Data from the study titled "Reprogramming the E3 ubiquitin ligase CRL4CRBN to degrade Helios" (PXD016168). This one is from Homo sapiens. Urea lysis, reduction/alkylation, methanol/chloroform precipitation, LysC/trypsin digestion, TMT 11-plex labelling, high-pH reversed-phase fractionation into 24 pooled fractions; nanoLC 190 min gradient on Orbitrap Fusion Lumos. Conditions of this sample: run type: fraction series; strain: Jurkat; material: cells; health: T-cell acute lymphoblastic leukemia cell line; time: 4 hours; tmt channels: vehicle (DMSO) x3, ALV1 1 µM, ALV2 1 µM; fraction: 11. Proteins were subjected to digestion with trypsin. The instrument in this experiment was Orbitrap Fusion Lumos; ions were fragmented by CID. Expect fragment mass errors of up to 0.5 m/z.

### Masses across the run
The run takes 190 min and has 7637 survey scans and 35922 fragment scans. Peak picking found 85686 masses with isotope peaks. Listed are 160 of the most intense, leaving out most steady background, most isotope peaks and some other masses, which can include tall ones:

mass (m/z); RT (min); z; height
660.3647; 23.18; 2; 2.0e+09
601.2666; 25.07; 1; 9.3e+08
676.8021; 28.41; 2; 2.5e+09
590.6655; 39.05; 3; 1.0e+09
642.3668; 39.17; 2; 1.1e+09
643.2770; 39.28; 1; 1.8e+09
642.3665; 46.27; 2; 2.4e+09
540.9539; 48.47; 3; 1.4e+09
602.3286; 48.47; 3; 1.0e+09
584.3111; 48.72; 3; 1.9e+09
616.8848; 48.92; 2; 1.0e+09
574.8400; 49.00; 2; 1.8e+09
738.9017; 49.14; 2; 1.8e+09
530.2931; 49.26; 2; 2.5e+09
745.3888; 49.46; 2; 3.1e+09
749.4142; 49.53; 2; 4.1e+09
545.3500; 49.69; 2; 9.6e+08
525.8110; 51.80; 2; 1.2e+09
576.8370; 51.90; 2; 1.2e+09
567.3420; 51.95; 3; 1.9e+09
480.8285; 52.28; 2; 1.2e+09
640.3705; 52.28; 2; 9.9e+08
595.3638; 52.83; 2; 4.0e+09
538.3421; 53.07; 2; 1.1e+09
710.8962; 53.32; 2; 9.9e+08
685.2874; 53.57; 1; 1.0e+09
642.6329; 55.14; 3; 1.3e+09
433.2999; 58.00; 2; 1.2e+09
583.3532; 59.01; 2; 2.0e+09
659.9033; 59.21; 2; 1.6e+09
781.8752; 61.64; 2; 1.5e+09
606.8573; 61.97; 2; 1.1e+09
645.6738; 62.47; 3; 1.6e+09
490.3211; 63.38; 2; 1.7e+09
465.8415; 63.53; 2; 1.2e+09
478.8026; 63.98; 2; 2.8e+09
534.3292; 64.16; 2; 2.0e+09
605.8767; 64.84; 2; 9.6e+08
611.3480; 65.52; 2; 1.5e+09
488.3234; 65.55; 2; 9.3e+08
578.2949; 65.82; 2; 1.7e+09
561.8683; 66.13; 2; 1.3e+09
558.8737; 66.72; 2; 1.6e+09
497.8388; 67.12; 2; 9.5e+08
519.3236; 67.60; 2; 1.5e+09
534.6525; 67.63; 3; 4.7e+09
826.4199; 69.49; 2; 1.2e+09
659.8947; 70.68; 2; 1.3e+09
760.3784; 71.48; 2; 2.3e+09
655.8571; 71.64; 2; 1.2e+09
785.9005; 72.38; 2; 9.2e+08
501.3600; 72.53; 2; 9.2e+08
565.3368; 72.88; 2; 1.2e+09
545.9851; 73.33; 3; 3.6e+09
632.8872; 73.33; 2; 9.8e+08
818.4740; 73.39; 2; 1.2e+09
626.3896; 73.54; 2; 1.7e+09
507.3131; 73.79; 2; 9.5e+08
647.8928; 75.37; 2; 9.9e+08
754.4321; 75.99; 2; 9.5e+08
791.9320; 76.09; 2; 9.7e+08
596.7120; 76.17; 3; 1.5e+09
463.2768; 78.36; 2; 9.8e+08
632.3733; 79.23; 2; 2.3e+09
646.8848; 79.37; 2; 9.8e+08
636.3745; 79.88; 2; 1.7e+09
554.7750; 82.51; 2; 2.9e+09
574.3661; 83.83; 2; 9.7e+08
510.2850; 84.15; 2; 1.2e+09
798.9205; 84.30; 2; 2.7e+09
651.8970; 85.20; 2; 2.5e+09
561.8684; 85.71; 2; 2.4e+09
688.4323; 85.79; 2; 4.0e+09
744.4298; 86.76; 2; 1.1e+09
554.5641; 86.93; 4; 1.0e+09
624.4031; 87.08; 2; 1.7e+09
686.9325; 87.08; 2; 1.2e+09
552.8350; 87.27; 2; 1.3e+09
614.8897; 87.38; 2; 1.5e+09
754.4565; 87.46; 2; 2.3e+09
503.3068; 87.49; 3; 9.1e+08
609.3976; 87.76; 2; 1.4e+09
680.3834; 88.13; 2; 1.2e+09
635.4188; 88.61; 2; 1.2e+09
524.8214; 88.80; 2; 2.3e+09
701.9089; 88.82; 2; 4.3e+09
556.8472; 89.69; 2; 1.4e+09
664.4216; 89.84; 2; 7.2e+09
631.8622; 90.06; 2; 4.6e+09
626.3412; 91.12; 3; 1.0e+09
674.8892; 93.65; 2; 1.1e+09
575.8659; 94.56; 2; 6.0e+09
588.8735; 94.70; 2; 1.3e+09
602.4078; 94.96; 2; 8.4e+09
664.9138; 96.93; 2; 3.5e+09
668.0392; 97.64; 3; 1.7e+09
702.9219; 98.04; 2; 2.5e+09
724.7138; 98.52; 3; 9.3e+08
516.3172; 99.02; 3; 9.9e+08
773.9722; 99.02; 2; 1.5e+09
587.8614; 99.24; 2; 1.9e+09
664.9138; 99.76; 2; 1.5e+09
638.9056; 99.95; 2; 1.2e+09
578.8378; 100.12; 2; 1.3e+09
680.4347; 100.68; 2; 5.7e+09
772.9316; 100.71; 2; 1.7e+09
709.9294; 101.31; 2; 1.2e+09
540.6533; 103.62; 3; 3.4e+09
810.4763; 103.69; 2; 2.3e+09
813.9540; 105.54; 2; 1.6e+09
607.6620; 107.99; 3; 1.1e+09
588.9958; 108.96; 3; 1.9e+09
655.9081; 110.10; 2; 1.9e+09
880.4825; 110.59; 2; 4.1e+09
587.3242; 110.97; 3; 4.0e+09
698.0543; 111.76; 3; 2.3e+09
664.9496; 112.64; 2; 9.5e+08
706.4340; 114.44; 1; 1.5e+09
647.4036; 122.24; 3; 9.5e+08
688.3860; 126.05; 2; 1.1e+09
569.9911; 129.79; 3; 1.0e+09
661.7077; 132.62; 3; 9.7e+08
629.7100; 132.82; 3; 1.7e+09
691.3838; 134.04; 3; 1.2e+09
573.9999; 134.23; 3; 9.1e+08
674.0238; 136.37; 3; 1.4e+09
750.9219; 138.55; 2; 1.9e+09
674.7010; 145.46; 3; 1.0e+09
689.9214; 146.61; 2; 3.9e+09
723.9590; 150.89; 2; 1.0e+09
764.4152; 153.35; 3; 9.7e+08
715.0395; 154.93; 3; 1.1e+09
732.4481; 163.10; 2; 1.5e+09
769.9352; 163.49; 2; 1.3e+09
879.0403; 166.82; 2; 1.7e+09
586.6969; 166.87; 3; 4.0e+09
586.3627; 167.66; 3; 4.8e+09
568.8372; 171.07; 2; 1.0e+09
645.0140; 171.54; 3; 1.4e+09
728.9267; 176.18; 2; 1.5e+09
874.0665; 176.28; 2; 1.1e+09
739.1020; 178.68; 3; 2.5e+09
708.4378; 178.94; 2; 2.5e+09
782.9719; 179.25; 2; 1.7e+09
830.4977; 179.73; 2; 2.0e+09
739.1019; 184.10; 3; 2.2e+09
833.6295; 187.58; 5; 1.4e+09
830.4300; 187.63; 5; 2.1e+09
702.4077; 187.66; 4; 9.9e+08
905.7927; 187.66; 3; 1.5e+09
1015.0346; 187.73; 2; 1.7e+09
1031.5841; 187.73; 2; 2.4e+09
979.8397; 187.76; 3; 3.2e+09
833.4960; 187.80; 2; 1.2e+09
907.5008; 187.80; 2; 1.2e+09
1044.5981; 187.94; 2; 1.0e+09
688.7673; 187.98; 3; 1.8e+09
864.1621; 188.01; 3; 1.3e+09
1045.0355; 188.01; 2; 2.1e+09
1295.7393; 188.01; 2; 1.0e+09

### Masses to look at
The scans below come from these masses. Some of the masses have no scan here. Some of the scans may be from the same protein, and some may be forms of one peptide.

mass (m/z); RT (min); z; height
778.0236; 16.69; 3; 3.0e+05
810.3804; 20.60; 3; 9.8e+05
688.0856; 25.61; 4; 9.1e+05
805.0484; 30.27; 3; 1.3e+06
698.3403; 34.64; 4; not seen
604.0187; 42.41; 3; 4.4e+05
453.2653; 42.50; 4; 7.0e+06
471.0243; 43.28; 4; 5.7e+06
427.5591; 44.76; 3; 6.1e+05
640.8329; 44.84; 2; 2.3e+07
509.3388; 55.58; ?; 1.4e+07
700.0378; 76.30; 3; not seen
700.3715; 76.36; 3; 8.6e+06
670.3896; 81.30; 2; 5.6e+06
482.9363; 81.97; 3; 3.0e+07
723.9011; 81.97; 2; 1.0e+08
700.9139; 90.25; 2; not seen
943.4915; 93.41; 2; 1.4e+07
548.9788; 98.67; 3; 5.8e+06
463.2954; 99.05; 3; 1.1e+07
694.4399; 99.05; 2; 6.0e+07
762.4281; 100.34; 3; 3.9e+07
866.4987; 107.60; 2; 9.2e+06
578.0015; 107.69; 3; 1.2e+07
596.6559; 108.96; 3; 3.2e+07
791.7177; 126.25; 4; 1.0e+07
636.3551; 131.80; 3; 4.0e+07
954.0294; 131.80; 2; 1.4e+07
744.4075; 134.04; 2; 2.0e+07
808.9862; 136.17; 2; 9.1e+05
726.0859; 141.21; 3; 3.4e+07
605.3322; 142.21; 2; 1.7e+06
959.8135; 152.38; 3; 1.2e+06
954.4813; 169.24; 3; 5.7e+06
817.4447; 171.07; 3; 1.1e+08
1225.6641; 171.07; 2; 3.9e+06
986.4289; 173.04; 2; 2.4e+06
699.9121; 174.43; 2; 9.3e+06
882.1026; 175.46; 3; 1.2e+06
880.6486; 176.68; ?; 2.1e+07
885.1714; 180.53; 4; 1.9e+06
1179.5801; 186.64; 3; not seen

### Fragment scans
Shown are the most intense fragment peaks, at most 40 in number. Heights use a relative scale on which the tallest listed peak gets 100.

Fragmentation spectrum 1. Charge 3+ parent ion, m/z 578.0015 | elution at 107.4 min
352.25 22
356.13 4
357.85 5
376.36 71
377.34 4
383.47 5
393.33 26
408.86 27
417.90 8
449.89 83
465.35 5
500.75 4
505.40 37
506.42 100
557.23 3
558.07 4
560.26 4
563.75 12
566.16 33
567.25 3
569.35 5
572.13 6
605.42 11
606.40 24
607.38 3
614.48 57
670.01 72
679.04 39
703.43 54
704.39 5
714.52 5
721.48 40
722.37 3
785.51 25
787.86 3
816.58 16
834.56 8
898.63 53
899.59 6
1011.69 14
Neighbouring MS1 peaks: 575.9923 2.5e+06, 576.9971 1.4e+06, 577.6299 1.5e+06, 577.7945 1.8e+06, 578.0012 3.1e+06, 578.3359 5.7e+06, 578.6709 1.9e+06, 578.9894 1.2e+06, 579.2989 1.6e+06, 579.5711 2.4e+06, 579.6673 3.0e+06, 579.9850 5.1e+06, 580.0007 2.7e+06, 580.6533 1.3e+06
Candidates, best first:
- [+229.1629]-NLQEALIDTEK[+229.1629] - firm
From: Centrosomal protein of 85 kDa-like (CEP85L, Q5SZL2)
Peak assignments: 376.36 y1, 377.34 y1 M+1, 393.33 b5^2, 408.86 y5-H2O^2, 417.90 y5^2, 449.89 b6^2, 465.35 y6-H2O^2, 505.40 y2, 506.42 b7^2, 563.75 b8^2, 572.13 prec-H2O^3, 605.42 b9-H2O^2, 606.40 y3, 607.38 y3 M+1, 614.48 b9^2, 670.01 b10-H2O^2, 679.04 b10^2, 703.43 y4-H2O, 714.52 b4, 721.48 y4, 722.37 y4 M+1, 785.51 b5, 816.58 y5-H2O, 834.56 y5, 898.63 b6, 899.59 b6 M+1, 1011.69 b7

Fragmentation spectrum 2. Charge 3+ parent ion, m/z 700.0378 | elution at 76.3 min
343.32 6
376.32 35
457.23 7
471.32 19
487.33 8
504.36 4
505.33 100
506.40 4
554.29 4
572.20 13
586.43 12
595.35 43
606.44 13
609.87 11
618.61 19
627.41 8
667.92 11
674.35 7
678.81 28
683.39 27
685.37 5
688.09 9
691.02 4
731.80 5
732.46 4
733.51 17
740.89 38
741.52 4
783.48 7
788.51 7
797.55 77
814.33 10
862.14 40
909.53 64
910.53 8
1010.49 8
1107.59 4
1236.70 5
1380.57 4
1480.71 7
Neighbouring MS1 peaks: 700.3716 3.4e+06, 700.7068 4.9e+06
Candidates, best first:
- [+229.1629]-LQPDPEPTEEDIEK[+229.1629] - firm
From: Lysine-specific demethylase 5C (KDM5C, P41229) (or a close relative)
Peak assignments: 343.32 b1, 376.32 y1, 471.32 b2, 487.33 y2-H2O, 505.33 y2, 506.40 y2 M+1, 554.29 b8^2, 586.43 y8-H2O^2, 595.35 y8^2, 609.87 b9-H2O^2, 618.61 y3 or b9^2, 674.35 b10-H2O^2, 683.39 b4 or b10^2, 731.80 b11-H2O^2, 733.51 y4, 740.89 b11^2, 788.51 b12-H2O^2, 797.55 b12^2, 814.33 y12^2, 862.14 b13^2, 909.53 b6, 910.53 b6 M+1, 1107.59 b8, 1236.70 b9, 1480.71 b11

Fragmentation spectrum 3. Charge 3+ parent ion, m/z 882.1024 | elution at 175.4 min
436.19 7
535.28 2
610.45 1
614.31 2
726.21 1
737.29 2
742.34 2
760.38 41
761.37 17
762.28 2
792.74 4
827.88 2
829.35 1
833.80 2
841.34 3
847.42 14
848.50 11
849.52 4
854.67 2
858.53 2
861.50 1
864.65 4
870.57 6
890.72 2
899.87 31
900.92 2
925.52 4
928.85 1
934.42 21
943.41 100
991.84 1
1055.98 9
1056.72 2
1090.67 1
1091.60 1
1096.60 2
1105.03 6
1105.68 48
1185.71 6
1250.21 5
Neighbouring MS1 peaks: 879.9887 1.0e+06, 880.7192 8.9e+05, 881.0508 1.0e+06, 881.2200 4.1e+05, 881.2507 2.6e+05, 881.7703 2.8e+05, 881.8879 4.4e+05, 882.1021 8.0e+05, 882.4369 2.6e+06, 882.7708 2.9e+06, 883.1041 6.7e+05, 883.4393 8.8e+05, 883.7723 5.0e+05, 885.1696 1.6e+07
Candidates, best first:
- [+229.1629]-AGGTESIVAAMTQHLTSPQVC[+57.0215]EQ - good
From: Armadillo repeat-containing protein 6 (ARMC6, Q6NXE6)
Peak assignments: 436.19 y3, 760.38 y6, 761.37 y6 M+1, 792.74 b14^2, 847.42 y7, 899.87 b16^2, 934.42 b17-H2O^2 or b17-NH3^2, 943.41 b17^2, 1055.98 b19^2 or y19-H2O^2, 1105.03 b20^2

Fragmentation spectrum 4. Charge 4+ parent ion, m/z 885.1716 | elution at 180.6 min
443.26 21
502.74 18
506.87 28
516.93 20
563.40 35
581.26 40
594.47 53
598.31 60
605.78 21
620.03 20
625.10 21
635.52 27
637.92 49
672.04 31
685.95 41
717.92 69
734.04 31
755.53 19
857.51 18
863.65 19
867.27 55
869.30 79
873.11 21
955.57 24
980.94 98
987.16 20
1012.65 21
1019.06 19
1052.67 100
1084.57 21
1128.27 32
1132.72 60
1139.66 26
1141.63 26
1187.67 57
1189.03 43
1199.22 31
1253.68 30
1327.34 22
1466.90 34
Candidates, best first:
- [+229.1629]-QENM[+15.9949]HFEIC[+57.0215]PWSSYLTGAWK[+229.1629]PDTEH - firm
From: Adenosine deaminase (ADA, P00813)
Peak assignments: 443.26 b5^2, 516.93 b6^2, 598.31 y5, 635.52 y9^2, 637.92 b8^2, 685.95 y10^2, 717.92 b9^2, 755.53 y17^3, 857.51 a5, 955.57 y6, 980.94 b20^3, 1019.06 b14-H2O^2, 1052.67 y16^2, 1084.57 b15^2, 1128.27 b24^3, 1132.72 y17^2, 1141.63 y7, 1189.03 y18^2, 1199.22 b18^2, 1253.68 y19^2, 1327.34 y20^2

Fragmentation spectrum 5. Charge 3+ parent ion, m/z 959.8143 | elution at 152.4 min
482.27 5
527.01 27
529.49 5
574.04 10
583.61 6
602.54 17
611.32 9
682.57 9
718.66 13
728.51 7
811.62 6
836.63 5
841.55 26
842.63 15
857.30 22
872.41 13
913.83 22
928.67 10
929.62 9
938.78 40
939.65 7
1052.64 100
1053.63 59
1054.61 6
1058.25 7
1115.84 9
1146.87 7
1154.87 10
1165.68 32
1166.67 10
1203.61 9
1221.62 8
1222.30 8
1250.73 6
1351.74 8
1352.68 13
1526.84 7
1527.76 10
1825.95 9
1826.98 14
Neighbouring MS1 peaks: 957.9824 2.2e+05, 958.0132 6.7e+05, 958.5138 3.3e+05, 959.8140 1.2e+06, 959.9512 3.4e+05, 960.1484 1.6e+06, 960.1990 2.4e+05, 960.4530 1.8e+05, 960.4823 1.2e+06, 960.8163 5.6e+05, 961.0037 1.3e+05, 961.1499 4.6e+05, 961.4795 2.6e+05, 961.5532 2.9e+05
Candidates, best first:
- [+229.1629]-EIQQLSM[+15.9949]AGC[+57.0215]YWLPGSTVEHVAR - firm
From: F-box/LRR-repeat protein 18 (FBXL18, Q96ME1)
Peak assignments: 482.27 y4, 527.01 y10^2, 574.04 b8^2, 583.61 y11^2, 602.54 b9^2, 611.32 y5, 682.57 b10^2, 728.51 b4, 811.62 y7, 841.55 b5, 842.63 b5 M+1, 857.30 b12^2, 913.83 b13^2, 928.67 b6, 1052.64 y10, 1053.63 y10 M+1, 1165.68 y11, 1166.67 y11 M+1, 1203.61 b9 or y21^2, 1351.74 y12, 1526.84 b11, 1825.95 b13

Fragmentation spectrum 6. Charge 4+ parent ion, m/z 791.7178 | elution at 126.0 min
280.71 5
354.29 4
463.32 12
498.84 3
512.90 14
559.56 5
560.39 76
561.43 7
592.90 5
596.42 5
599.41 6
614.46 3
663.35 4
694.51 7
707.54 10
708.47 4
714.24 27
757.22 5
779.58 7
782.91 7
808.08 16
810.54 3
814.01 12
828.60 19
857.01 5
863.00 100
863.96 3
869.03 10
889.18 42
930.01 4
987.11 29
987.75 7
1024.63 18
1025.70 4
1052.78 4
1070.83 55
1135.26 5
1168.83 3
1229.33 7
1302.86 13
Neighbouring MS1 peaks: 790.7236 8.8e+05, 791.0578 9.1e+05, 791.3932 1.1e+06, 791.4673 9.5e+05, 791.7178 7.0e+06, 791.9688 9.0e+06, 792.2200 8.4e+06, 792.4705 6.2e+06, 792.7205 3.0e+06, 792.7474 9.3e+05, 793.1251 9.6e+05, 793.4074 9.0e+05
Candidates, best first:
- [+229.1629]-AQAVTQPVPLANK[+229.1629]PVPAQSTFPSK[+229.1629] - firm
From: YLP motif-containing protein 1 (YLPM1, P49750)
Peak assignments: 280.71 y3^2, 354.29 y4^2, 463.32 y2, 560.39 y3, 561.43 y3 M+1, 596.42 y9^2, 599.41 b4, 694.51 y11^2, 707.54 y4, 708.47 y4 M+1, 714.24 y16^3, 779.58 y18^3, 810.54 b6-H2O, 828.60 b6, 889.18 b13^2, 930.01 y13^2, 987.11 b15^2, 1024.63 b8, 1025.70 b8 M+1, 1070.83 y16^2, 1135.26 b18^2, 1168.83 y18^2, 1229.33 b20^2, 1302.86 b21^2

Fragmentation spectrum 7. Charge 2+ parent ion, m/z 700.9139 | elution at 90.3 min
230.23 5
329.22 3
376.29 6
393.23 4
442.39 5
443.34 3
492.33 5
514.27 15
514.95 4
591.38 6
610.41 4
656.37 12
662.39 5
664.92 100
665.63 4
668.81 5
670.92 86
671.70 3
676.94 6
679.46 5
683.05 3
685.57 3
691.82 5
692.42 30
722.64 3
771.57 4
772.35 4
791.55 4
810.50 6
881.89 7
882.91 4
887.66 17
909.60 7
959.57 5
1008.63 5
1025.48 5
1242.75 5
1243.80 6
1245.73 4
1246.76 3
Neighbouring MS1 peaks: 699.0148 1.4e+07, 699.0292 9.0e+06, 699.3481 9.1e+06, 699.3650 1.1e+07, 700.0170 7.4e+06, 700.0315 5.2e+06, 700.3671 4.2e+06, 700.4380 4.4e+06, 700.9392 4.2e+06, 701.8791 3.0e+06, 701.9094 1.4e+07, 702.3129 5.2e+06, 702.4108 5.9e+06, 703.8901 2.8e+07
Candidates, best first:
- [+229.1629]-YVVAESFK[+229.1629] - firm
From: Translation initiation factor eIF2B subunit alpha (EIF2B1, Q14232)
Peak assignments: 376.29 y1, 393.23 b1, 492.33 b2, 591.38 b3, 610.41 y3, 662.39 b4, 791.55 b5, 810.50 y5, 909.60 y6, 1008.63 y7, 1025.48 b7

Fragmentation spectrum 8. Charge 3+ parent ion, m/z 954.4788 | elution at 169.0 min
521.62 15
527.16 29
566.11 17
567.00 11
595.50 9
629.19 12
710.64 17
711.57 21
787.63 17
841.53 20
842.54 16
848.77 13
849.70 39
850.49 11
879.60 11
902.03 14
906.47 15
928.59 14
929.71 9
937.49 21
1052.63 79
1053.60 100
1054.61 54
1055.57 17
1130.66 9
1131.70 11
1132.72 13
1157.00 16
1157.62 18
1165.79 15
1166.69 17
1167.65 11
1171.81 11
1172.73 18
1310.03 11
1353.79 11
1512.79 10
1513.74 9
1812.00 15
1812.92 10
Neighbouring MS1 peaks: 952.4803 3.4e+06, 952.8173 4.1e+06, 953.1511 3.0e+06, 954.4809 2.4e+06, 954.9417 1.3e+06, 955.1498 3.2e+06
Against scan 5, the neutral mass is about 16.01 Da lighter. The peaks in common include scan 5's b5, b6, y10 and y11. Shifted by that mass, divided by the ion's charge: scan 5's b8^2 to 566.11.
Candidates, best first:
- [+229.1629]-EIQQLSMAGC[+57.0215]YWLPGSTVEHVAR - good
From: F-box/LRR-repeat protein 18 (FBXL18, Q96ME1)
Peak assignments: 566.11 b8^2, 841.53 b5, 902.03 y16^2, 928.59 b6, 929.71 b6 M+1, 937.49 y9-H2O, 1052.63 y10, 1130.66 b8, 1131.70 y20^2, 1165.79 y11

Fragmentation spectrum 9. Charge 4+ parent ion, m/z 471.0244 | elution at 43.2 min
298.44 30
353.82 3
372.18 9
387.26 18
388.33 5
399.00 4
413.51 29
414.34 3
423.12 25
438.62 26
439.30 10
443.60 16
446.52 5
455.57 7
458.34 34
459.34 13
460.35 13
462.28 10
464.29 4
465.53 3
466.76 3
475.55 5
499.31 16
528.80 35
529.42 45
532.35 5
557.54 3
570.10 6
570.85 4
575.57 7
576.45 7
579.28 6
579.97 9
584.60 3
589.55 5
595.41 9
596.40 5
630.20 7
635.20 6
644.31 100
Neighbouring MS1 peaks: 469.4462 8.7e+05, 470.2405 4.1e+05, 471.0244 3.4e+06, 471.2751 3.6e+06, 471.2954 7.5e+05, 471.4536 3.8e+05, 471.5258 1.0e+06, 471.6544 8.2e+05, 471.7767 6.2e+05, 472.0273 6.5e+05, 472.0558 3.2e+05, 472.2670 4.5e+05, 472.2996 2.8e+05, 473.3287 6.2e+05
Candidates, best first:
- [+229.1629]-AWK[+229.1629]PDTEHAVIR - firm
From: Adenosine deaminase (ADA, P00813)
Peak assignments: 298.44 y5^2, 387.26 y3, 388.33 y3 M+1, 413.51 y7^2, 423.12 b3^2, 458.34 y4, 499.31 b9^3, 528.80 b5^2, 595.41 y5, 644.31 b7^2

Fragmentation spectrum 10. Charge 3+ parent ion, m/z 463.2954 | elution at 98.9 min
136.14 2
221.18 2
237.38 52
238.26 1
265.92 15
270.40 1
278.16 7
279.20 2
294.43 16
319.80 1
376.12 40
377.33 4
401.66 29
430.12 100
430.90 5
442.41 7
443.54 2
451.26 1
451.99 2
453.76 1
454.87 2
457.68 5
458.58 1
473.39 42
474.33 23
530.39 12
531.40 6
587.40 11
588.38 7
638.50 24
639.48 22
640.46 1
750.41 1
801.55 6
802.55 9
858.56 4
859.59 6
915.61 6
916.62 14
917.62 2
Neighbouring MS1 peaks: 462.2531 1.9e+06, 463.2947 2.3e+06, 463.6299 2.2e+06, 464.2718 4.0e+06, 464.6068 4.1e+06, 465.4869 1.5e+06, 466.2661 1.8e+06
Candidates, best first:
- [+229.1629]-VLPVYGGPK[+229.1629] - firm
From: SR-related and CTD-associated factor 8 (SCAF8, Q9UPN6)
Peak assignments: 136.14 immonium Y, 237.38 y2^2, 265.92 y3^2, 294.43 y4^2, 376.12 y5^2 or y1, 401.66 b5^2, 430.12 b6^2, 442.41 b2, 443.54 b2 M+1, 457.68 prec-H2O^3, 473.39 y2, 530.39 y3, 587.40 y4, 638.50 b4, 801.55 b5, 858.56 b6, 915.61 b7

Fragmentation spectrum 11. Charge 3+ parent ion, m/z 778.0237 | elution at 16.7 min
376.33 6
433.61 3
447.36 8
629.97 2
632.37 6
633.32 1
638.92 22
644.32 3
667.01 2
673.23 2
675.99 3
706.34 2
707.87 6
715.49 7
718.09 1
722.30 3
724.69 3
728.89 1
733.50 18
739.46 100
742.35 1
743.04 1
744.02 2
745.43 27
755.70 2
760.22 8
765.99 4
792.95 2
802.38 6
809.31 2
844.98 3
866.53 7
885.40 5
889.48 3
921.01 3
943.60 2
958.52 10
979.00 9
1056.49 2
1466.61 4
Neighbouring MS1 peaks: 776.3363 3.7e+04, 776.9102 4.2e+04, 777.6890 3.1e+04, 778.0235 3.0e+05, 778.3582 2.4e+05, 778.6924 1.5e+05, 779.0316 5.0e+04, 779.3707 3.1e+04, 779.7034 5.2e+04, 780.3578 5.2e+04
Candidates, best first:
- [+229.1629]-NDGQASSS[+79.9663]PPSESM[+15.9949]GQAK[+229.1629] - firm
From: Protein SLX4IP (SLX4IP, Q5VYV7)
Peak assignments: 376.33 y1, 447.36 y2, 632.37 y4, 633.32 y4 M+1, 638.92 y10^2, 644.32 b4, 715.49 b5, 722.30 y11^2, 733.50 b12^2, 745.43 prec-H3PO4^3, 765.99 y12^2, 802.38 b6, 844.98 y14^2, 866.53 y6, 889.48 b7, 958.52 b8-H3PO4, 979.00 b17^2, 1056.49 b8, 1466.61 b12

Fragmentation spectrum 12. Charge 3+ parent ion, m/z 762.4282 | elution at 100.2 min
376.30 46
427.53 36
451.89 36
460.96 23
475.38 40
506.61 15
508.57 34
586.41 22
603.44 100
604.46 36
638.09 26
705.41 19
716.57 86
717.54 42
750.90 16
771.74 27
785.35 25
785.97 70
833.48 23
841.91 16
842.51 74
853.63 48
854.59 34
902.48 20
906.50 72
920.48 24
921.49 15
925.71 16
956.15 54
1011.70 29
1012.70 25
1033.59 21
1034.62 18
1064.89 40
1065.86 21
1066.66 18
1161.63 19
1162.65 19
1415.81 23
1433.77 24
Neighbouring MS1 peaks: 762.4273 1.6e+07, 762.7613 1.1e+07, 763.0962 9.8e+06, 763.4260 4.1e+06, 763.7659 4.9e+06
Candidates, best first:
- [+229.1629]-C[+57.0215]VSEQSLQLSAHLQVK[+229.1629] - firm
From: Lysosome-associated membrane glycoprotein 3 (LAMP3, Q9UQV4)
Peak assignments: 376.30 y1, 427.53 y5^2, 460.96 b6^2, 475.38 y2, 506.61 y7^2, 586.41 y3-NH3, 603.44 y3, 604.46 y3 M+1, 638.09 b9^2, 705.41 b4, 716.57 y4, 717.54 y4 M+1, 785.35 b12^2, 833.48 b5, 841.91 b13^2, 853.63 y5, 854.59 y5 M+1, 902.48 b6-H2O, 920.48 b6, 921.49 b6 M+1, 1011.70 y7, 1033.59 b7, 1161.63 b8

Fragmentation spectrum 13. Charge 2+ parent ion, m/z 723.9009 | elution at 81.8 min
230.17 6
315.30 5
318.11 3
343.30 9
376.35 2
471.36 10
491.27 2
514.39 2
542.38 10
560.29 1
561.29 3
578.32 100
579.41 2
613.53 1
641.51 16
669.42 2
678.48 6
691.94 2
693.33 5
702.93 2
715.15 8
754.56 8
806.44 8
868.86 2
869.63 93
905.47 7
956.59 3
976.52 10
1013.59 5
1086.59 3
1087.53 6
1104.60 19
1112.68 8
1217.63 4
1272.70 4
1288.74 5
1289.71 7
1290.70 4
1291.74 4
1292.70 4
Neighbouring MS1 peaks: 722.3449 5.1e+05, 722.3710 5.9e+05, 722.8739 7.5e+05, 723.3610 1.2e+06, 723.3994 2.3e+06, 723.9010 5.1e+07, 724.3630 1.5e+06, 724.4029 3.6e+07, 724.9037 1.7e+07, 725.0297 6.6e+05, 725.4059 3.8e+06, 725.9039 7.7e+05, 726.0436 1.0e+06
Candidates, best first:
- [+229.1629]-IQAVIDSGVC[+57.0215]R - firm
From: Importin subunit alpha-6 (KPNA5, O15131) (or a close relative)
Peak assignments: 315.30 a1, 318.11 y2-NH3, 343.30 b1, 471.36 b2, 491.27 y4, 514.39 a3, 542.38 b3, 560.29 y5-H2O, 561.29 y5-NH3, 578.32 y5, 579.41 y5 M+1, 641.51 b4, 693.33 y6, 715.15 prec-H2O^2, 754.56 b5, 806.44 y7, 869.63 b6, 905.47 y8, 956.59 b7, 976.52 y9, 1013.59 b8, 1086.59 y10-H2O, 1087.53 y10-NH3, 1104.60 y10, 1112.68 b9, 1272.70 b10

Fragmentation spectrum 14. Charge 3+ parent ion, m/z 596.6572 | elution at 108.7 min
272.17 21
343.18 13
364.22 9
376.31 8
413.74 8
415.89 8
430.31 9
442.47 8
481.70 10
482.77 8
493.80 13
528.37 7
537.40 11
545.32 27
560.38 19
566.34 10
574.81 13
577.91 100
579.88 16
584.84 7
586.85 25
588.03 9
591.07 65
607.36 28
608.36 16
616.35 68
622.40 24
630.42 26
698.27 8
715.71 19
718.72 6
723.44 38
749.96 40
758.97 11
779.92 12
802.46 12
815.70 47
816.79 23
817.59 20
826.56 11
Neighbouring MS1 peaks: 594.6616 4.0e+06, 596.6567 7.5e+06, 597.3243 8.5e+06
Candidates, best first:
- [+229.1629]-SLSLPVC[+57.0215]SVADSAPR - firm
From: F-box/LRR-repeat protein 18 (FBXL18, Q96ME1)
Peak assignments: 272.17 y2, 343.18 y3, 430.31 y4 or b2, 481.70 y9^2, 493.80 b7^2, 537.40 b8^2, 545.32 y5, 577.91 b9-H2O^2, 579.88 y11^2, 586.85 b9^2, 591.07 prec-H2O^3, 616.35 y6, 622.40 b10^2, 630.42 b4, 723.44 b12^2, 749.96 b13-H2O^2, 758.97 b13^2, 802.46 y8, 826.56 b6

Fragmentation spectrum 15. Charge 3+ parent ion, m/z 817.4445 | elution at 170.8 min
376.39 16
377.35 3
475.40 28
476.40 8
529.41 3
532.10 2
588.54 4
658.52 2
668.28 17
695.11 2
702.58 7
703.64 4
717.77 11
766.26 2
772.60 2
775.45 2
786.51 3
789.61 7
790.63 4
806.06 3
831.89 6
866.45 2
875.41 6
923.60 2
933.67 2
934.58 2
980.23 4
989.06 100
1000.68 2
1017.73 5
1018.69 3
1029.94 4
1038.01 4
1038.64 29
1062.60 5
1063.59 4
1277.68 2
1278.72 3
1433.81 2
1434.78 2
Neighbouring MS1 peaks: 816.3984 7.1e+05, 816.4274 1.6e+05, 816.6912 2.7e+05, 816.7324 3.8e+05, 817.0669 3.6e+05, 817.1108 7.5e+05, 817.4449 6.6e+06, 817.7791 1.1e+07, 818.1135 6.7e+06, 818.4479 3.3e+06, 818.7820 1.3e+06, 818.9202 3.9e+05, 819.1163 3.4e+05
Candidates, best first:
- [+229.1629]-EAVEQFESQGVDLSNIVK[+229.1629] - firm
From: Armadillo repeat-containing protein 6 (ARMC6, Q6NXE6)
Peak assignments: 376.39 y1, 377.35 y1 M+1, 475.40 y2, 476.40 y2 M+1, 529.41 b3, 588.54 y3, 658.52 b4, 668.28 b10^2, 702.58 y4, 717.77 b11^2, 786.51 b5, 789.61 y5, 790.63 y5 M+1, 933.67 b6, 934.58 b6 M+1, 1017.73 y7, 1018.69 y7 M+1, 1062.60 b7, 1063.59 b7 M+1, 1277.68 b9, 1433.81 b11

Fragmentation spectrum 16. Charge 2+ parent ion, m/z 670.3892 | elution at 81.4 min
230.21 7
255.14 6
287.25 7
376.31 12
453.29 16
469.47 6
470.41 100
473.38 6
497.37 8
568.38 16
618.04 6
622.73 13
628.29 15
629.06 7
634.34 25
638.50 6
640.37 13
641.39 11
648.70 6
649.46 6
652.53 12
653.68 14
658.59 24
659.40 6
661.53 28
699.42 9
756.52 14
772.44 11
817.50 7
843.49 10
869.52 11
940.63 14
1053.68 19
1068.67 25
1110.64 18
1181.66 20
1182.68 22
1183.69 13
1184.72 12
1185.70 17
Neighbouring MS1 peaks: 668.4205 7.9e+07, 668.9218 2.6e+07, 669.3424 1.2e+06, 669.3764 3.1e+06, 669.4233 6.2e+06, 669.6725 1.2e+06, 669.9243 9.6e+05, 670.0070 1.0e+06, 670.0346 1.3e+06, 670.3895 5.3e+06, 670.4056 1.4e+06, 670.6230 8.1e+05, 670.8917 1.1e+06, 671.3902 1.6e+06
Candidates, best first:
- [+229.1629]-GPLAMGLAQPR - firm
From: DNA-binding protein REPIN1 (REPIN1, Q9BWE0)
Peak assignments: 255.14 y2-NH3, 287.25 b1, 453.29 y4-H2O, 469.47 a3, 497.37 b3, 568.38 b4, 641.39 y6, 661.53 prec-H2O^2, 699.42 b5, 756.52 b6, 772.44 y7, 843.49 y8, 869.52 b7, 940.63 b8, 1053.68 y10, 1068.67 b9

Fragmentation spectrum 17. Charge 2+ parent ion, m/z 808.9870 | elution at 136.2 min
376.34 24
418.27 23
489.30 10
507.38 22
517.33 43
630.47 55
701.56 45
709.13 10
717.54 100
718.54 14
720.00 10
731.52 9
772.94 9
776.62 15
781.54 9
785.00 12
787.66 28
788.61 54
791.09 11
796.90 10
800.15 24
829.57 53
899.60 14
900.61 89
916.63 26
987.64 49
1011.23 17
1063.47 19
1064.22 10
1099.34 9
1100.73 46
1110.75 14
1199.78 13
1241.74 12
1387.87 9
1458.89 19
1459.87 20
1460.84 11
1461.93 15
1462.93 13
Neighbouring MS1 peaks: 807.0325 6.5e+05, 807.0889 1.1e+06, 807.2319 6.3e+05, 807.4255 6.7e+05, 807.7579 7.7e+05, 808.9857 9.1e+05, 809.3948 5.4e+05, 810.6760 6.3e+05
Candidates, best first:
- [+229.1629]-GMVLAQAPIMK[+229.1629] - firm
From: Spindlin-2A (SPIN2A, Q99865) (or a close relative)
Peak assignments: 376.34 y1, 418.27 b2, 489.30 a3 or y2-H2O, 507.38 y2, 517.33 b3, 630.47 b4, 701.56 b5, 717.54 y4, 718.54 y4 M+1, 788.61 y5, 800.15 prec-H2O^2, 829.57 b6, 899.60 y6-NH3, 900.61 b7, 916.63 y6, 987.64 y7, 1100.73 y8, 1110.75 b9, 1199.78 y9, 1241.74 b10

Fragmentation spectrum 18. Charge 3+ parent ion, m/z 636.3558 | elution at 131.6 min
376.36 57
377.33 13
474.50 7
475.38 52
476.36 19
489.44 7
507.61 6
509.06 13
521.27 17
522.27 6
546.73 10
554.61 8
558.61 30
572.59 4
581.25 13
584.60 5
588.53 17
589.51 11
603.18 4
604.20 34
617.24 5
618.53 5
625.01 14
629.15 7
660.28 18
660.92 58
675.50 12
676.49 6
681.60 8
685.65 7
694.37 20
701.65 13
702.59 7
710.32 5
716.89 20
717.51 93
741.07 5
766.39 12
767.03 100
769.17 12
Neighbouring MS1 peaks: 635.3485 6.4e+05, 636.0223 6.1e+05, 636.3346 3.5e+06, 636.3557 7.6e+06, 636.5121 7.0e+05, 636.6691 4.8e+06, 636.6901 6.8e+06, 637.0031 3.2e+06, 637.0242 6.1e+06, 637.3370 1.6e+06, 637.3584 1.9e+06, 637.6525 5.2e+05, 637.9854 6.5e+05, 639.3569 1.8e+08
Candidates, best first:
- [+229.1629]-SGDIC[+57.0215]NAC[+57.0215]VLLVK[+229.1629] - firm
From: SIN3-HDAC complex-associated factor (SINHCAF, Q9NP50)
Peak assignments: 376.36 y1, 377.33 y1 M+1, 474.50 b7^2, 475.38 y2, 476.36 y2 M+1, 489.44 b3, 554.61 b8^2, 588.53 y3, 604.20 b9^2, 660.28 b10^2, 701.65 y4, 702.59 y4 M+1, 716.89 b11^2, 766.39 b12^2

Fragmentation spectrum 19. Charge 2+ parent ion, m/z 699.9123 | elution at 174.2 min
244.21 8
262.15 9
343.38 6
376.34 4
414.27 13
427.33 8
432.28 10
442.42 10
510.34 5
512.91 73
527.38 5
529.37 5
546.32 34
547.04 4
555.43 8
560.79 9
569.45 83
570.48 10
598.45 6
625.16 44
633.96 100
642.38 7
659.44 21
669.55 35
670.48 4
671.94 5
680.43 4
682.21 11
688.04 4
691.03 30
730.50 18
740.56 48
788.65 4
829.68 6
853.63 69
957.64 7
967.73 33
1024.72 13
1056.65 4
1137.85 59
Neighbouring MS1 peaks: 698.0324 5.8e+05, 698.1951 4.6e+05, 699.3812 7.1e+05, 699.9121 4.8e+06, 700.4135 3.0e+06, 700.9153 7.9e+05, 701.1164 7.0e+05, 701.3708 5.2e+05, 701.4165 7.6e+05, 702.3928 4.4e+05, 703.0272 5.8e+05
Candidates, best first:
- [+229.1629]-IVQVALNGLEN - firm
From: Importin subunit alpha-6 (KPNA5, O15131) (or a close relative)
Peak assignments: 244.21 y2-H2O, 262.15 y2, 343.38 b1, 414.27 y4-H2O or a2, 432.28 y4, 442.42 b2, 529.37 y5-NH3, 546.32 y5, 570.48 b3, 642.38 y6-NH3, 659.44 y6, 669.55 b4, 670.48 b4 M+1, 691.03 prec-H2O^2, 730.50 y7, 740.56 b5, 853.63 b6, 957.64 y9, 967.73 b7, 1024.72 b8, 1056.65 y10, 1137.85 b9

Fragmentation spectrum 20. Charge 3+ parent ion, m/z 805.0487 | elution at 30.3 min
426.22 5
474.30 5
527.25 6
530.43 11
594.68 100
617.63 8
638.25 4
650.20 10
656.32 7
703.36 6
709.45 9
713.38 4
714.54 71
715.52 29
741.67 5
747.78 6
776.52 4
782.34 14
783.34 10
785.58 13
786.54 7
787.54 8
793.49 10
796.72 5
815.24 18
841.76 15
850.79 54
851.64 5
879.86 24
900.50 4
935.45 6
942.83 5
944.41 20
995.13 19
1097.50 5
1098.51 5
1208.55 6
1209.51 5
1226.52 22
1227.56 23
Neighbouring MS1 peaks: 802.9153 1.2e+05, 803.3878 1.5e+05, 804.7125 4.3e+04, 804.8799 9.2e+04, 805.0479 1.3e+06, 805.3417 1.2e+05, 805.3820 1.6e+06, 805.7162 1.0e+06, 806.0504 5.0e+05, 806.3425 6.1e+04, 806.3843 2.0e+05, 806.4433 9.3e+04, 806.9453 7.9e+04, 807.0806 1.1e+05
Candidates, best first:
- [+42.0106]-MDHTEGSPAEEPPAHAPSPGK[+229.1629] - firm
From: Recombining binding protein suppressor of hairless (RBPJ, Q06330)
Peak assignments: 426.22 b3, 527.25 b4, 530.43 y3, 594.68 y10^2, 617.63 y4, 638.25 b5-H2O, 656.32 b5, 709.45 y19^3, 713.38 b6, 714.54 y5, 715.52 y5 M+1, 782.34 b7-H2O, 785.58 y6, 786.54 y6 M+1, 815.24 b15^2, 850.79 b16^2 or y15^2, 879.86 y16^2, 944.41 y17^2, 1097.50 b10, 1208.55 b11-H2O, 1209.51 b11-H2O M+1, 1226.52 b11

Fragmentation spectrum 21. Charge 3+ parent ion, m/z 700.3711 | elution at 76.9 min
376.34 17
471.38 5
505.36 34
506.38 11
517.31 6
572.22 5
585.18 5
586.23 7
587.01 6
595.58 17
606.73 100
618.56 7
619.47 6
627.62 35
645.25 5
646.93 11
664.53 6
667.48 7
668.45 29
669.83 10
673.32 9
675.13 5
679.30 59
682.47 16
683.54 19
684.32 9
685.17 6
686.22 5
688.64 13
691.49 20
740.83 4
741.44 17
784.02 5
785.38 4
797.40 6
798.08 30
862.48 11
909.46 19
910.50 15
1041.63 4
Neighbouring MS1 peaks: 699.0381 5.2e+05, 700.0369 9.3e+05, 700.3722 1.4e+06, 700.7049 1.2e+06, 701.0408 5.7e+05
Candidates, best first:
- [+229.1629]-LQPDPEPTEEDIEK[+229.1629] picked at isotope +1 - firm
From: Lysine-specific demethylase 5C (KDM5C, P41229) (or a close relative)
Peak assignments: 376.34 y1, 471.38 b2, 505.36 y2, 506.38 y2 M+1, 595.58 y8^2, 618.56 y3, 683.54 b4 or b10^2, 740.83 b11^2, 797.40 b12^2, 862.48 y5, 909.46 b6

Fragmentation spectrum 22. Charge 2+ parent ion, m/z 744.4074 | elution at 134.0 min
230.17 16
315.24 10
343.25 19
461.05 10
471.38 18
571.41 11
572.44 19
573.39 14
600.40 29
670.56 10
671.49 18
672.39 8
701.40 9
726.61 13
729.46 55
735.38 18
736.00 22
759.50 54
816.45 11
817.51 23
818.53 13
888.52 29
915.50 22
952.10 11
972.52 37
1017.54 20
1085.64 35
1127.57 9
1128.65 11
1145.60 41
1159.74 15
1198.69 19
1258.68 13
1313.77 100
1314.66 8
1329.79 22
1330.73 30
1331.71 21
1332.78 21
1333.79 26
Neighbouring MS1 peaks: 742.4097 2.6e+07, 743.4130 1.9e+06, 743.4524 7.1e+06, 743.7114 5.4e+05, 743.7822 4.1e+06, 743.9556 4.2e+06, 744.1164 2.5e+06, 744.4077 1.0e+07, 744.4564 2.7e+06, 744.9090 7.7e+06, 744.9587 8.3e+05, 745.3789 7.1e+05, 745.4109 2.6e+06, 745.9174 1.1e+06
Candidates, best first:
- [+229.1629]-IQEEWGLLDR - firm
From: Zinc finger protein 446 (ZNF446, Q9NWS9)
Peak assignments: 315.24 a1, 343.25 b1, 471.38 b2, 572.44 a3, 573.39 y5, 600.40 b3, 701.40 a4, 729.46 b4, 735.38 prec-H2O^2, 759.50 y6, 888.52 y7, 915.50 b5, 972.52 b6, 1017.54 y8, 1085.64 b7, 1127.57 y9-H2O, 1128.65 y9-NH3, 1145.60 y9, 1198.69 b8, 1313.77 b9, 1314.66 b9 M+1

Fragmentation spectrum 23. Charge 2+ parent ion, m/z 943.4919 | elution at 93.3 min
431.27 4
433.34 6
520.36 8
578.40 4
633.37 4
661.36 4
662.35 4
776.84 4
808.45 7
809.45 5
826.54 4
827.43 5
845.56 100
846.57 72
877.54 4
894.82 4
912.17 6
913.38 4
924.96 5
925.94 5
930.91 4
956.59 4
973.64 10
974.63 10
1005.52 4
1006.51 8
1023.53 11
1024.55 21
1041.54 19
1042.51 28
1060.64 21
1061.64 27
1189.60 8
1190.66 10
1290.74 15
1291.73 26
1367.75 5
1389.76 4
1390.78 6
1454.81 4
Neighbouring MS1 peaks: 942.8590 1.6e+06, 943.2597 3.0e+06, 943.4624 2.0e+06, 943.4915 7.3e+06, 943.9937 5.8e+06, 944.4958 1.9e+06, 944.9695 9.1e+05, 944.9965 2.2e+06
Candidates, best first:
- FSVYVTESQPDLSGK[+229.1629] - firm
From: Translation initiation factor eIF2B subunit alpha (EIF2B1, Q14232)
Peak assignments: 433.34 y2, 520.36 y3, 578.40 b5-H2O, 633.37 y4, 808.45 b7-H2O, 827.43 y6-H2O, 845.56 y6, 956.59 y7-NH3, 973.64 y7, 1023.53 b9-H2O, 1024.55 b9-NH3, 1041.54 b9, 1060.64 y8, 1189.60 y9, 1290.74 y10, 1389.76 y11

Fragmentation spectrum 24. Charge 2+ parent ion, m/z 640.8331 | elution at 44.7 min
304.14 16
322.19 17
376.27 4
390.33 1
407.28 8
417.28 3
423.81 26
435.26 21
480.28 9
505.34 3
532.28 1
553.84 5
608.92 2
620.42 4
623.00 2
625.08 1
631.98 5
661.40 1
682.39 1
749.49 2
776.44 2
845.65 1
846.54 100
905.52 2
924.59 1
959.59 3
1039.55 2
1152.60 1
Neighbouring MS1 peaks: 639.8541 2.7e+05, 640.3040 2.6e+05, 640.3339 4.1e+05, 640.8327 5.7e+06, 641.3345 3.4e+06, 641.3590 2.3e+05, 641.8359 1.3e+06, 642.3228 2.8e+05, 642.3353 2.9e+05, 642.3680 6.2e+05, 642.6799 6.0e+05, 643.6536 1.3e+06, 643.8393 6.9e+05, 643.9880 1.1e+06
Candidates, best first:
- SSFLPEDEK[+229.1629] - firm
From: Adenosine deaminase (ADA, P00813)
Peak assignments: 304.14 b3-H2O, 322.19 b3, 376.27 y1, 407.28 a4, 417.28 b4-H2O, 423.81 y5^2, 435.26 b4, 480.28 y6^2, 505.34 y2, 553.84 y7^2, 620.42 y3, 631.98 prec-H2O^2, 661.40 b6, 749.49 y4, 776.44 b7, 846.54 y5, 905.52 b8, 959.59 y6

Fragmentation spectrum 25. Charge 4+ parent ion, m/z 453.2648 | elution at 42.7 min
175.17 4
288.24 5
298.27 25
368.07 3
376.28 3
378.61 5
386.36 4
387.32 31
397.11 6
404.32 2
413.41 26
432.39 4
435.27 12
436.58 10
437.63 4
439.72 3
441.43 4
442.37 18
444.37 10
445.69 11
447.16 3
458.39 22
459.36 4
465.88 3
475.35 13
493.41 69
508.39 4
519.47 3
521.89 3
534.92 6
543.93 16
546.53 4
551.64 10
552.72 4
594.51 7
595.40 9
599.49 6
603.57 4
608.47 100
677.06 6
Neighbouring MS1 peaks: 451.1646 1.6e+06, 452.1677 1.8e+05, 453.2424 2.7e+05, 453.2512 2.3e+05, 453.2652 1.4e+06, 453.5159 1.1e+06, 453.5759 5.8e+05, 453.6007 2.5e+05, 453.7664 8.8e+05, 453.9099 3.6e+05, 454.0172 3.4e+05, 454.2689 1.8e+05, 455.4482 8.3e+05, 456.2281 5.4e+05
Against scan 9, the neutral mass is about 71.04 Da lighter. The peaks in common include that scan's y3, y4, y5, y5^2 and y7^2. Moved by the same mass, divided by the ion's charge: scan 9's b5^2 to 493.41 (b4^2 here), b7^2 to 608.47 (b6^2 here), b9^3 to 475.35 (b8^3 here).
Candidates, best first:
- [+229.1629]-WK[+229.1629]PDTEHAVIR - firm
From: Adenosine deaminase (ADA, P00813)
Peak assignments: 175.17 y1, 288.24 y2, 298.27 y5^2, 387.32 y3, 413.41 y7^2, 458.39 y4, 459.36 y4 M+1, 475.35 b8^3, 493.41 b4^2, 519.47 y9^2, 543.93 b5^2, 595.40 y5, 608.47 b6^2, 677.06 b7^2

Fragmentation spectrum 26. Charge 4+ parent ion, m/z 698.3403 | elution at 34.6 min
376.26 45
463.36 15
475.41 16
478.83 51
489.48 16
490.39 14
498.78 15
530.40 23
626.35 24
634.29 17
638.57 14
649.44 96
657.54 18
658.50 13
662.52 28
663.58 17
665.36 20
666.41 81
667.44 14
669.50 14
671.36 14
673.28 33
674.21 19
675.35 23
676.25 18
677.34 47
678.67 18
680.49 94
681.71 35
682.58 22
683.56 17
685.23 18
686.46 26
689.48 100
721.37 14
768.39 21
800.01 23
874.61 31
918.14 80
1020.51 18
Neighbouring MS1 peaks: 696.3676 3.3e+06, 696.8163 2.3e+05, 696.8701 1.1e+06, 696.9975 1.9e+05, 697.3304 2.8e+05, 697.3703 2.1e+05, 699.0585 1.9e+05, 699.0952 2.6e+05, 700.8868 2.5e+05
Candidates, best first:
- [+229.1629]-TEEPLGSPHPSGTVESPGEGPQDTR - tentative
From: Zinc finger protein 446 (ZNF446, Q9NWS9), if the peptide is right
Peak assignments: 478.83 y9^2, 673.28 y6, 674.21 y6 M+1, 686.46 b4, 874.61 b15^2, 918.14 b16^2

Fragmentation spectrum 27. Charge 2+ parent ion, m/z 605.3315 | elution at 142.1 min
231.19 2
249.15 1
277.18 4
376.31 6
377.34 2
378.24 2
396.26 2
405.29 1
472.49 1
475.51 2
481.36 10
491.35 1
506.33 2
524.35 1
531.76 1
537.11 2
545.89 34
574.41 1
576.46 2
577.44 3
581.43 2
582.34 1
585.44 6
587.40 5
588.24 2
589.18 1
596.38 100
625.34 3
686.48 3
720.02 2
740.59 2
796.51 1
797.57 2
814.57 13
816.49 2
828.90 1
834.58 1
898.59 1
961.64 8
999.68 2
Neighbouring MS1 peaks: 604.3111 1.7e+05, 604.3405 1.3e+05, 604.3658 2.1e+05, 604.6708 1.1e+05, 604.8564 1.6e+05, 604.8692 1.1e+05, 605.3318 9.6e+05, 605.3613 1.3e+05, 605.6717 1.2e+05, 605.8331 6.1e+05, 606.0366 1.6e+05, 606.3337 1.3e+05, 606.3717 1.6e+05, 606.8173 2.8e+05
Candidates, best first:
- [+229.1629]-ELLTQFET - firm
From: PWWP domain-containing protein 2B (PWWP2B, Q6NUJ5)
Peak assignments: 249.15 y2, 378.24 y3-H2O, 396.26 y3, 506.33 y4-H2O, 585.44 b3, 596.38 prec-H2O^2, 625.34 y5, 686.48 b4, 814.57 b5, 961.64 b6

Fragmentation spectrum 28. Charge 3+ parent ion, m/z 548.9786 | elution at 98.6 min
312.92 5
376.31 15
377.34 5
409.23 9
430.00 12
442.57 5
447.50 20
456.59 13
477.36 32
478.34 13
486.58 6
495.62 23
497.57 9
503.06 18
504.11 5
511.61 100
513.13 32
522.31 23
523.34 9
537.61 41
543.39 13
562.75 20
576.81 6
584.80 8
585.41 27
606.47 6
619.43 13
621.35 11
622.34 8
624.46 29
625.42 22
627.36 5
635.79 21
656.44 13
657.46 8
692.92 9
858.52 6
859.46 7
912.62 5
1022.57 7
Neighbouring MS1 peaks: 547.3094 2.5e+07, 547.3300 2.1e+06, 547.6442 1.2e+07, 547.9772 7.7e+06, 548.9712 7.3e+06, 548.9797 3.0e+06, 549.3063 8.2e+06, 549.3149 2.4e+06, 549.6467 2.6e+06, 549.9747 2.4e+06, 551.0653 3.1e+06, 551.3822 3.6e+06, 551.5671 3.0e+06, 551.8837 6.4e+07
Candidates, best first:
- [+229.1629]-EPVTPSALVLM[+15.9949]SR - good
From: Aurora kinase B (AURKB, Q96GD4)
Peak assignments: 409.23 y3, 456.59 b7^2, 495.62 y9^2, 513.13 b8^2, 522.31 y4, 523.34 y4 M+1, 543.39 prec-H2O^3, 562.75 b9^2, 621.35 y5, 656.44 b4

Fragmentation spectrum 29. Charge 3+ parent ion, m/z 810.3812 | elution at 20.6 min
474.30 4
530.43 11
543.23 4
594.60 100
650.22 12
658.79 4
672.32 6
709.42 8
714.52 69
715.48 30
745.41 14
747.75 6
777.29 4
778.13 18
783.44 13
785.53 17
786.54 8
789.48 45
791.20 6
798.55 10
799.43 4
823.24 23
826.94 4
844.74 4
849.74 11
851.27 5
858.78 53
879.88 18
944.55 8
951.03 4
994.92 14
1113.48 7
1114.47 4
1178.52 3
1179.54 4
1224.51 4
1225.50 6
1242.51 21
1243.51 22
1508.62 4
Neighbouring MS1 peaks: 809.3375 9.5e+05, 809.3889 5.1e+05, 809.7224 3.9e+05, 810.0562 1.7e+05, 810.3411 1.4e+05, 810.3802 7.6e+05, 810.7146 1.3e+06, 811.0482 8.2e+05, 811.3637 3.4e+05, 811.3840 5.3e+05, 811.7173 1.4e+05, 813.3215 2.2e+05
Relative to scan 20, this peptide measures about 16.00 Da heavier. Recurring here: scan 20's y3, y5, y6, y10^2, y16^2 and y19^3. Moved by the same mass, divided by the ion's charge: scan 20's b4 to 543.23, b5 to 672.32, b10 to 1113.48, b11 to 1242.51, b15^2 to 823.24.
Candidates, best first:
- [+42.0106]-M[+15.9949]DHTEGSPAEEPPAHAPSPGK[+229.1629] - good
From: Recombining binding protein suppressor of hairless (RBPJ, Q06330)
Peak assignments: 530.43 y3, 543.23 b4, 594.60 y10^2, 650.22 y11-H2O^2 or y11-NH3^2, 658.79 y11^2, 672.32 b5, 709.42 y19^3, 714.52 y5, 715.48 y5 M+1, 745.41 b14-H2O^2, 747.75 y20^3, 785.53 y6, 786.54 y6 M+1, 798.55 y14-H2O^2, 823.24 b15^2, 849.74 b16-H2O^2, 851.27 y15^2, 858.78 b16^2, 879.88 y16^2, 994.92 y18^2, 1113.48 b10, 1114.47 b10 M+1, 1224.51 b11-H2O, 1242.51 b11

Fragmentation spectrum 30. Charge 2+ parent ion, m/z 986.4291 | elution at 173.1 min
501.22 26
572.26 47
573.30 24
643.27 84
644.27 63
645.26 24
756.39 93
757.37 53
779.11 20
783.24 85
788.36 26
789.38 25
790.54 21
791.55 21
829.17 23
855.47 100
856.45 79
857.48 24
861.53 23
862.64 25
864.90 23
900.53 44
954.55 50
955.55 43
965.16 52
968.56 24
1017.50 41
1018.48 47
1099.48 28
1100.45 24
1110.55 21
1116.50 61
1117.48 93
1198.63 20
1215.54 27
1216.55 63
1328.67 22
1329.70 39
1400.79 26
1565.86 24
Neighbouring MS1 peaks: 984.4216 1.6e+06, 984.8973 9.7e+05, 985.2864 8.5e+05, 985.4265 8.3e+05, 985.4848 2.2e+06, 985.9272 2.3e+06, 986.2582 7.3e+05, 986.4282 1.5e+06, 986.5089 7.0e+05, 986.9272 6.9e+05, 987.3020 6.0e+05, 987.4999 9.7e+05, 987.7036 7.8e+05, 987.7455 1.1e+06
Candidates, best first: unassigned

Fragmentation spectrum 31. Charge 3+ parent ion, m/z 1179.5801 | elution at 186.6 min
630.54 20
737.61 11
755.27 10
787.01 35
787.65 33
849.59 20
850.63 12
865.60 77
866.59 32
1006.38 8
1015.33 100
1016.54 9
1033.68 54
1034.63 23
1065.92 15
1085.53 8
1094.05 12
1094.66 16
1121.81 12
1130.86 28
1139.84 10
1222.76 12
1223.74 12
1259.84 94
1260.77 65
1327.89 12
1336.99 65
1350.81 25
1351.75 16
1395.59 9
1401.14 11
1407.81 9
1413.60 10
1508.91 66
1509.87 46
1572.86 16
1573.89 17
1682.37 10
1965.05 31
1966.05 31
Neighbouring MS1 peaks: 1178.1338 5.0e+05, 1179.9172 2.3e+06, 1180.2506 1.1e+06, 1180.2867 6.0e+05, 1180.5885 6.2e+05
Candidates, best first:
- [+229.1629]-IPSPLQPEMQGTPDDEPSEPEPSPSTLIYR - good
From: Protein lin-37 homolog (LIN37, Q96GY3)
Peak assignments: 630.54 y11^2, 737.61 b5, 755.27 b12^2, 787.01 y14^2, 849.59 y7, 850.63 y7 M+1, 865.60 b6, 866.59 b6 M+1, 1015.33 y18^2, 1033.68 y9, 1034.63 y9 M+1, 1094.05 y20^2, 1130.86 b19-H2O^2, 1139.84 b19^2, 1222.76 b9, 1259.84 y11, 1260.77 y11 M+1, 1327.89 y24-H2O^2, 1336.99 y24^2, 1350.81 b10, 1351.75 b10 M+1, 1407.81 b11, 1508.91 b12, 1509.87 b12 M+1, 1572.86 y14, 1573.89 y14 M+1, 1965.05 b16, 1966.05 b16 M+1

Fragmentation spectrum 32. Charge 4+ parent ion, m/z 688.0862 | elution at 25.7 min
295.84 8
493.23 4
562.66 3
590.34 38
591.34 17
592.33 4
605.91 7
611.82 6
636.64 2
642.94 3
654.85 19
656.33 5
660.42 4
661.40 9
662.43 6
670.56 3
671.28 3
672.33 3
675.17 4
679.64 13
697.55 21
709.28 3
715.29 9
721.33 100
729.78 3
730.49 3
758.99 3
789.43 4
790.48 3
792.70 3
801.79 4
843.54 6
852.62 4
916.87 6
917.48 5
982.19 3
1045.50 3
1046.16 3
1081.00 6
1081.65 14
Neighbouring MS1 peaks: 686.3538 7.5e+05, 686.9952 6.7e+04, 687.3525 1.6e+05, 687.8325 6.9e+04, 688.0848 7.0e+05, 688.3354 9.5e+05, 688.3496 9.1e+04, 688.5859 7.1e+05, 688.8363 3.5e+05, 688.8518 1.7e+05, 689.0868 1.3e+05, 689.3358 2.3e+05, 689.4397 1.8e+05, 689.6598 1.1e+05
Candidates, best first:
- [+229.1629]-LHHPGVLC[+57.0215]QADGSTEEQAPGSSSR - good
From: Isoform 2 of PIN2/TERF1-interacting telomerase inhibitor 1 (PINX1, Q96BK5-2)
Peak assignments: 295.84 y6^2, 493.23 y5, 590.34 y6, 591.34 y6 M+1, 661.40 y7, 789.43 y8

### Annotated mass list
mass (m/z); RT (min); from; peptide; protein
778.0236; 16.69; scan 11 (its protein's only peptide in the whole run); [+229.1629]-NDGQASSS[+79.9663]PPSESM[+15.9949]GQAK[+229.1629]; SLX4IP (rests on one peptide)
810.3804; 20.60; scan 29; [+42.0106]-M[+15.9949]DHTEGSPAEEPPAHAPSPGK[+229.1629]; RBPJ
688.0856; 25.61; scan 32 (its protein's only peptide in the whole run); [+229.1629]-LHHPGVLC[+57.0215]QADGSTEEQAPGSSSR; PINX1 (rests on one peptide)
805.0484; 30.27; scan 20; [+42.0106]-MDHTEGSPAEEPPAHAPSPGK[+229.1629]; RBPJ
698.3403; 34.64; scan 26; [+229.1629]-TEEPLGSPHPSGTVESPGEGPQDTR (uncertain); ZNF446, if the peptide is right
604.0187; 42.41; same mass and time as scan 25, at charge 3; [+229.1629]-WK[+229.1629]PDTEHAVIR; ADA
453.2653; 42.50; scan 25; [+229.1629]-WK[+229.1629]PDTEHAVIR; ADA
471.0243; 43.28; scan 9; [+229.1629]-AWK[+229.1629]PDTEHAVIR; ADA
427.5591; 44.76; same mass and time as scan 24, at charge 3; SSFLPEDEK[+229.1629]; ADA
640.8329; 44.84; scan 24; SSFLPEDEK[+229.1629]; ADA
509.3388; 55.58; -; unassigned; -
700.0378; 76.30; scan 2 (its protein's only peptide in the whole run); [+229.1629]-LQPDPEPTEEDIEK[+229.1629]; KDM5C (or a close relative) (rests on one peptide)
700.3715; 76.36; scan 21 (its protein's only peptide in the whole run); [+229.1629]-LQPDPEPTEEDIEK[+229.1629] picked at isotope +1; KDM5C (or a close relative) (rests on one peptide)
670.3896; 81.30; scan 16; [+229.1629]-GPLAMGLAQPR; REPIN1
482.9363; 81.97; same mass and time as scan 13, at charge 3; [+229.1629]-IQAVIDSGVC[+57.0215]R; KPNA5 (or a close relative)
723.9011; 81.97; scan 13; [+229.1629]-IQAVIDSGVC[+57.0215]R; KPNA5 (or a close relative)
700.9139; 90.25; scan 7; [+229.1629]-YVVAESFK[+229.1629]; EIF2B1
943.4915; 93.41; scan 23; FSVYVTESQPDLSGK[+229.1629]; EIF2B1
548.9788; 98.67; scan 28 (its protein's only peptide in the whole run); [+229.1629]-EPVTPSALVLM[+15.9949]SR; AURKB (rests on one peptide)
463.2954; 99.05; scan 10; [+229.1629]-VLPVYGGPK[+229.1629]; SCAF8
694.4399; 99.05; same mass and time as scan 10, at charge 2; [+229.1629]-VLPVYGGPK[+229.1629]; SCAF8
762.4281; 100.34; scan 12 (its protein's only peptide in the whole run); [+229.1629]-C[+57.0215]VSEQSLQLSAHLQVK[+229.1629]; LAMP3 (rests on one peptide)
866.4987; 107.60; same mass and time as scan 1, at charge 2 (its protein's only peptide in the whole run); [+229.1629]-NLQEALIDTEK[+229.1629]; CEP85L (rests on one peptide)
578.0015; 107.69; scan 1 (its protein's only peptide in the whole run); [+229.1629]-NLQEALIDTEK[+229.1629]; CEP85L (rests on one peptide)
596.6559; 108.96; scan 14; [+229.1629]-SLSLPVC[+57.0215]SVADSAPR; FBXL18
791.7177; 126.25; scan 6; [+229.1629]-AQAVTQPVPLANK[+229.1629]PVPAQSTFPSK[+229.1629]; YLPM1
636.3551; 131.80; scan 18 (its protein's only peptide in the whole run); [+229.1629]-SGDIC[+57.0215]NAC[+57.0215]VLLVK[+229.1629]; SINHCAF (rests on one peptide)
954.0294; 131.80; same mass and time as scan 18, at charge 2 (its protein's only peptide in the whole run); [+229.1629]-SGDIC[+57.0215]NAC[+57.0215]VLLVK[+229.1629]; SINHCAF (rests on one peptide)
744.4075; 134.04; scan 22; [+229.1629]-IQEEWGLLDR; ZNF446
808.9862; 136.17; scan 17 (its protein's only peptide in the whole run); [+229.1629]-GMVLAQAPIMK[+229.1629]; SPIN2A (or a close relative) (rests on one peptide)
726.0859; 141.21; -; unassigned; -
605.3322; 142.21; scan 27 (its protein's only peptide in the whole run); [+229.1629]-ELLTQFET; PWWP2B (rests on one peptide)
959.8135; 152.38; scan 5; [+229.1629]-EIQQLSM[+15.9949]AGC[+57.0215]YWLPGSTVEHVAR; FBXL18
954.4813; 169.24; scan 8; [+229.1629]-EIQQLSMAGC[+57.0215]YWLPGSTVEHVAR; FBXL18
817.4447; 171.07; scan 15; [+229.1629]-EAVEQFESQGVDLSNIVK[+229.1629]; ARMC6
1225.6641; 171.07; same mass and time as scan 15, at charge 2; [+229.1629]-EAVEQFESQGVDLSNIVK[+229.1629]; ARMC6
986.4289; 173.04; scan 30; unassigned; -
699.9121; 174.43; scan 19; [+229.1629]-IVQVALNGLEN; KPNA5 (or a close relative)
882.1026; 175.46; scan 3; [+229.1629]-AGGTESIVAAMTQHLTSPQVC[+57.0215]EQ; ARMC6
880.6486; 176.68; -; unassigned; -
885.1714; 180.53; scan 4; [+229.1629]-QENM[+15.9949]HFEIC[+57.0215]PWSSYLTGAWK[+229.1629]PDTEH; ADA
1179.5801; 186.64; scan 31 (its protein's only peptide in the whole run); [+229.1629]-IPSPLQPEMQGTPDDEPSEPEPSPSTLIYR; LIN37 (rests on one peptide)

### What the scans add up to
- Scans 3 and 15: 2 peptides of Armadillo repeat-containing protein 6 (ARMC6, Q6NXE6). These scans cover residues 57-74 and 367-389 of its 501 residues.
- Scans 4, 9, 24 and 25: 4 peptides of Adenosine deaminase (ADA, P00813). These scans cover residues 254-282 and 332-340 of its 363 residues.
- Scans 5, 8 and 14: 2 peptides of F-box/LRR-repeat protein 18 (FBXL18, Q96ME1). These scans cover residues 95-117 and 417-431 of its 718 residues.
- Scans 7 and 23: 2 peptides of Translation initiation factor eIF2B subunit alpha (EIF2B1, Q14232). These scans cover residues 148-162 and 227-234 of its 305 residues.
- Scans 13 and 19: 2 peptides of Importin subunit alpha-6 (KPNA5, O15131). These scans cover residues 290-300 and 440-450 of its 539 residues. Each could also come from a close relative.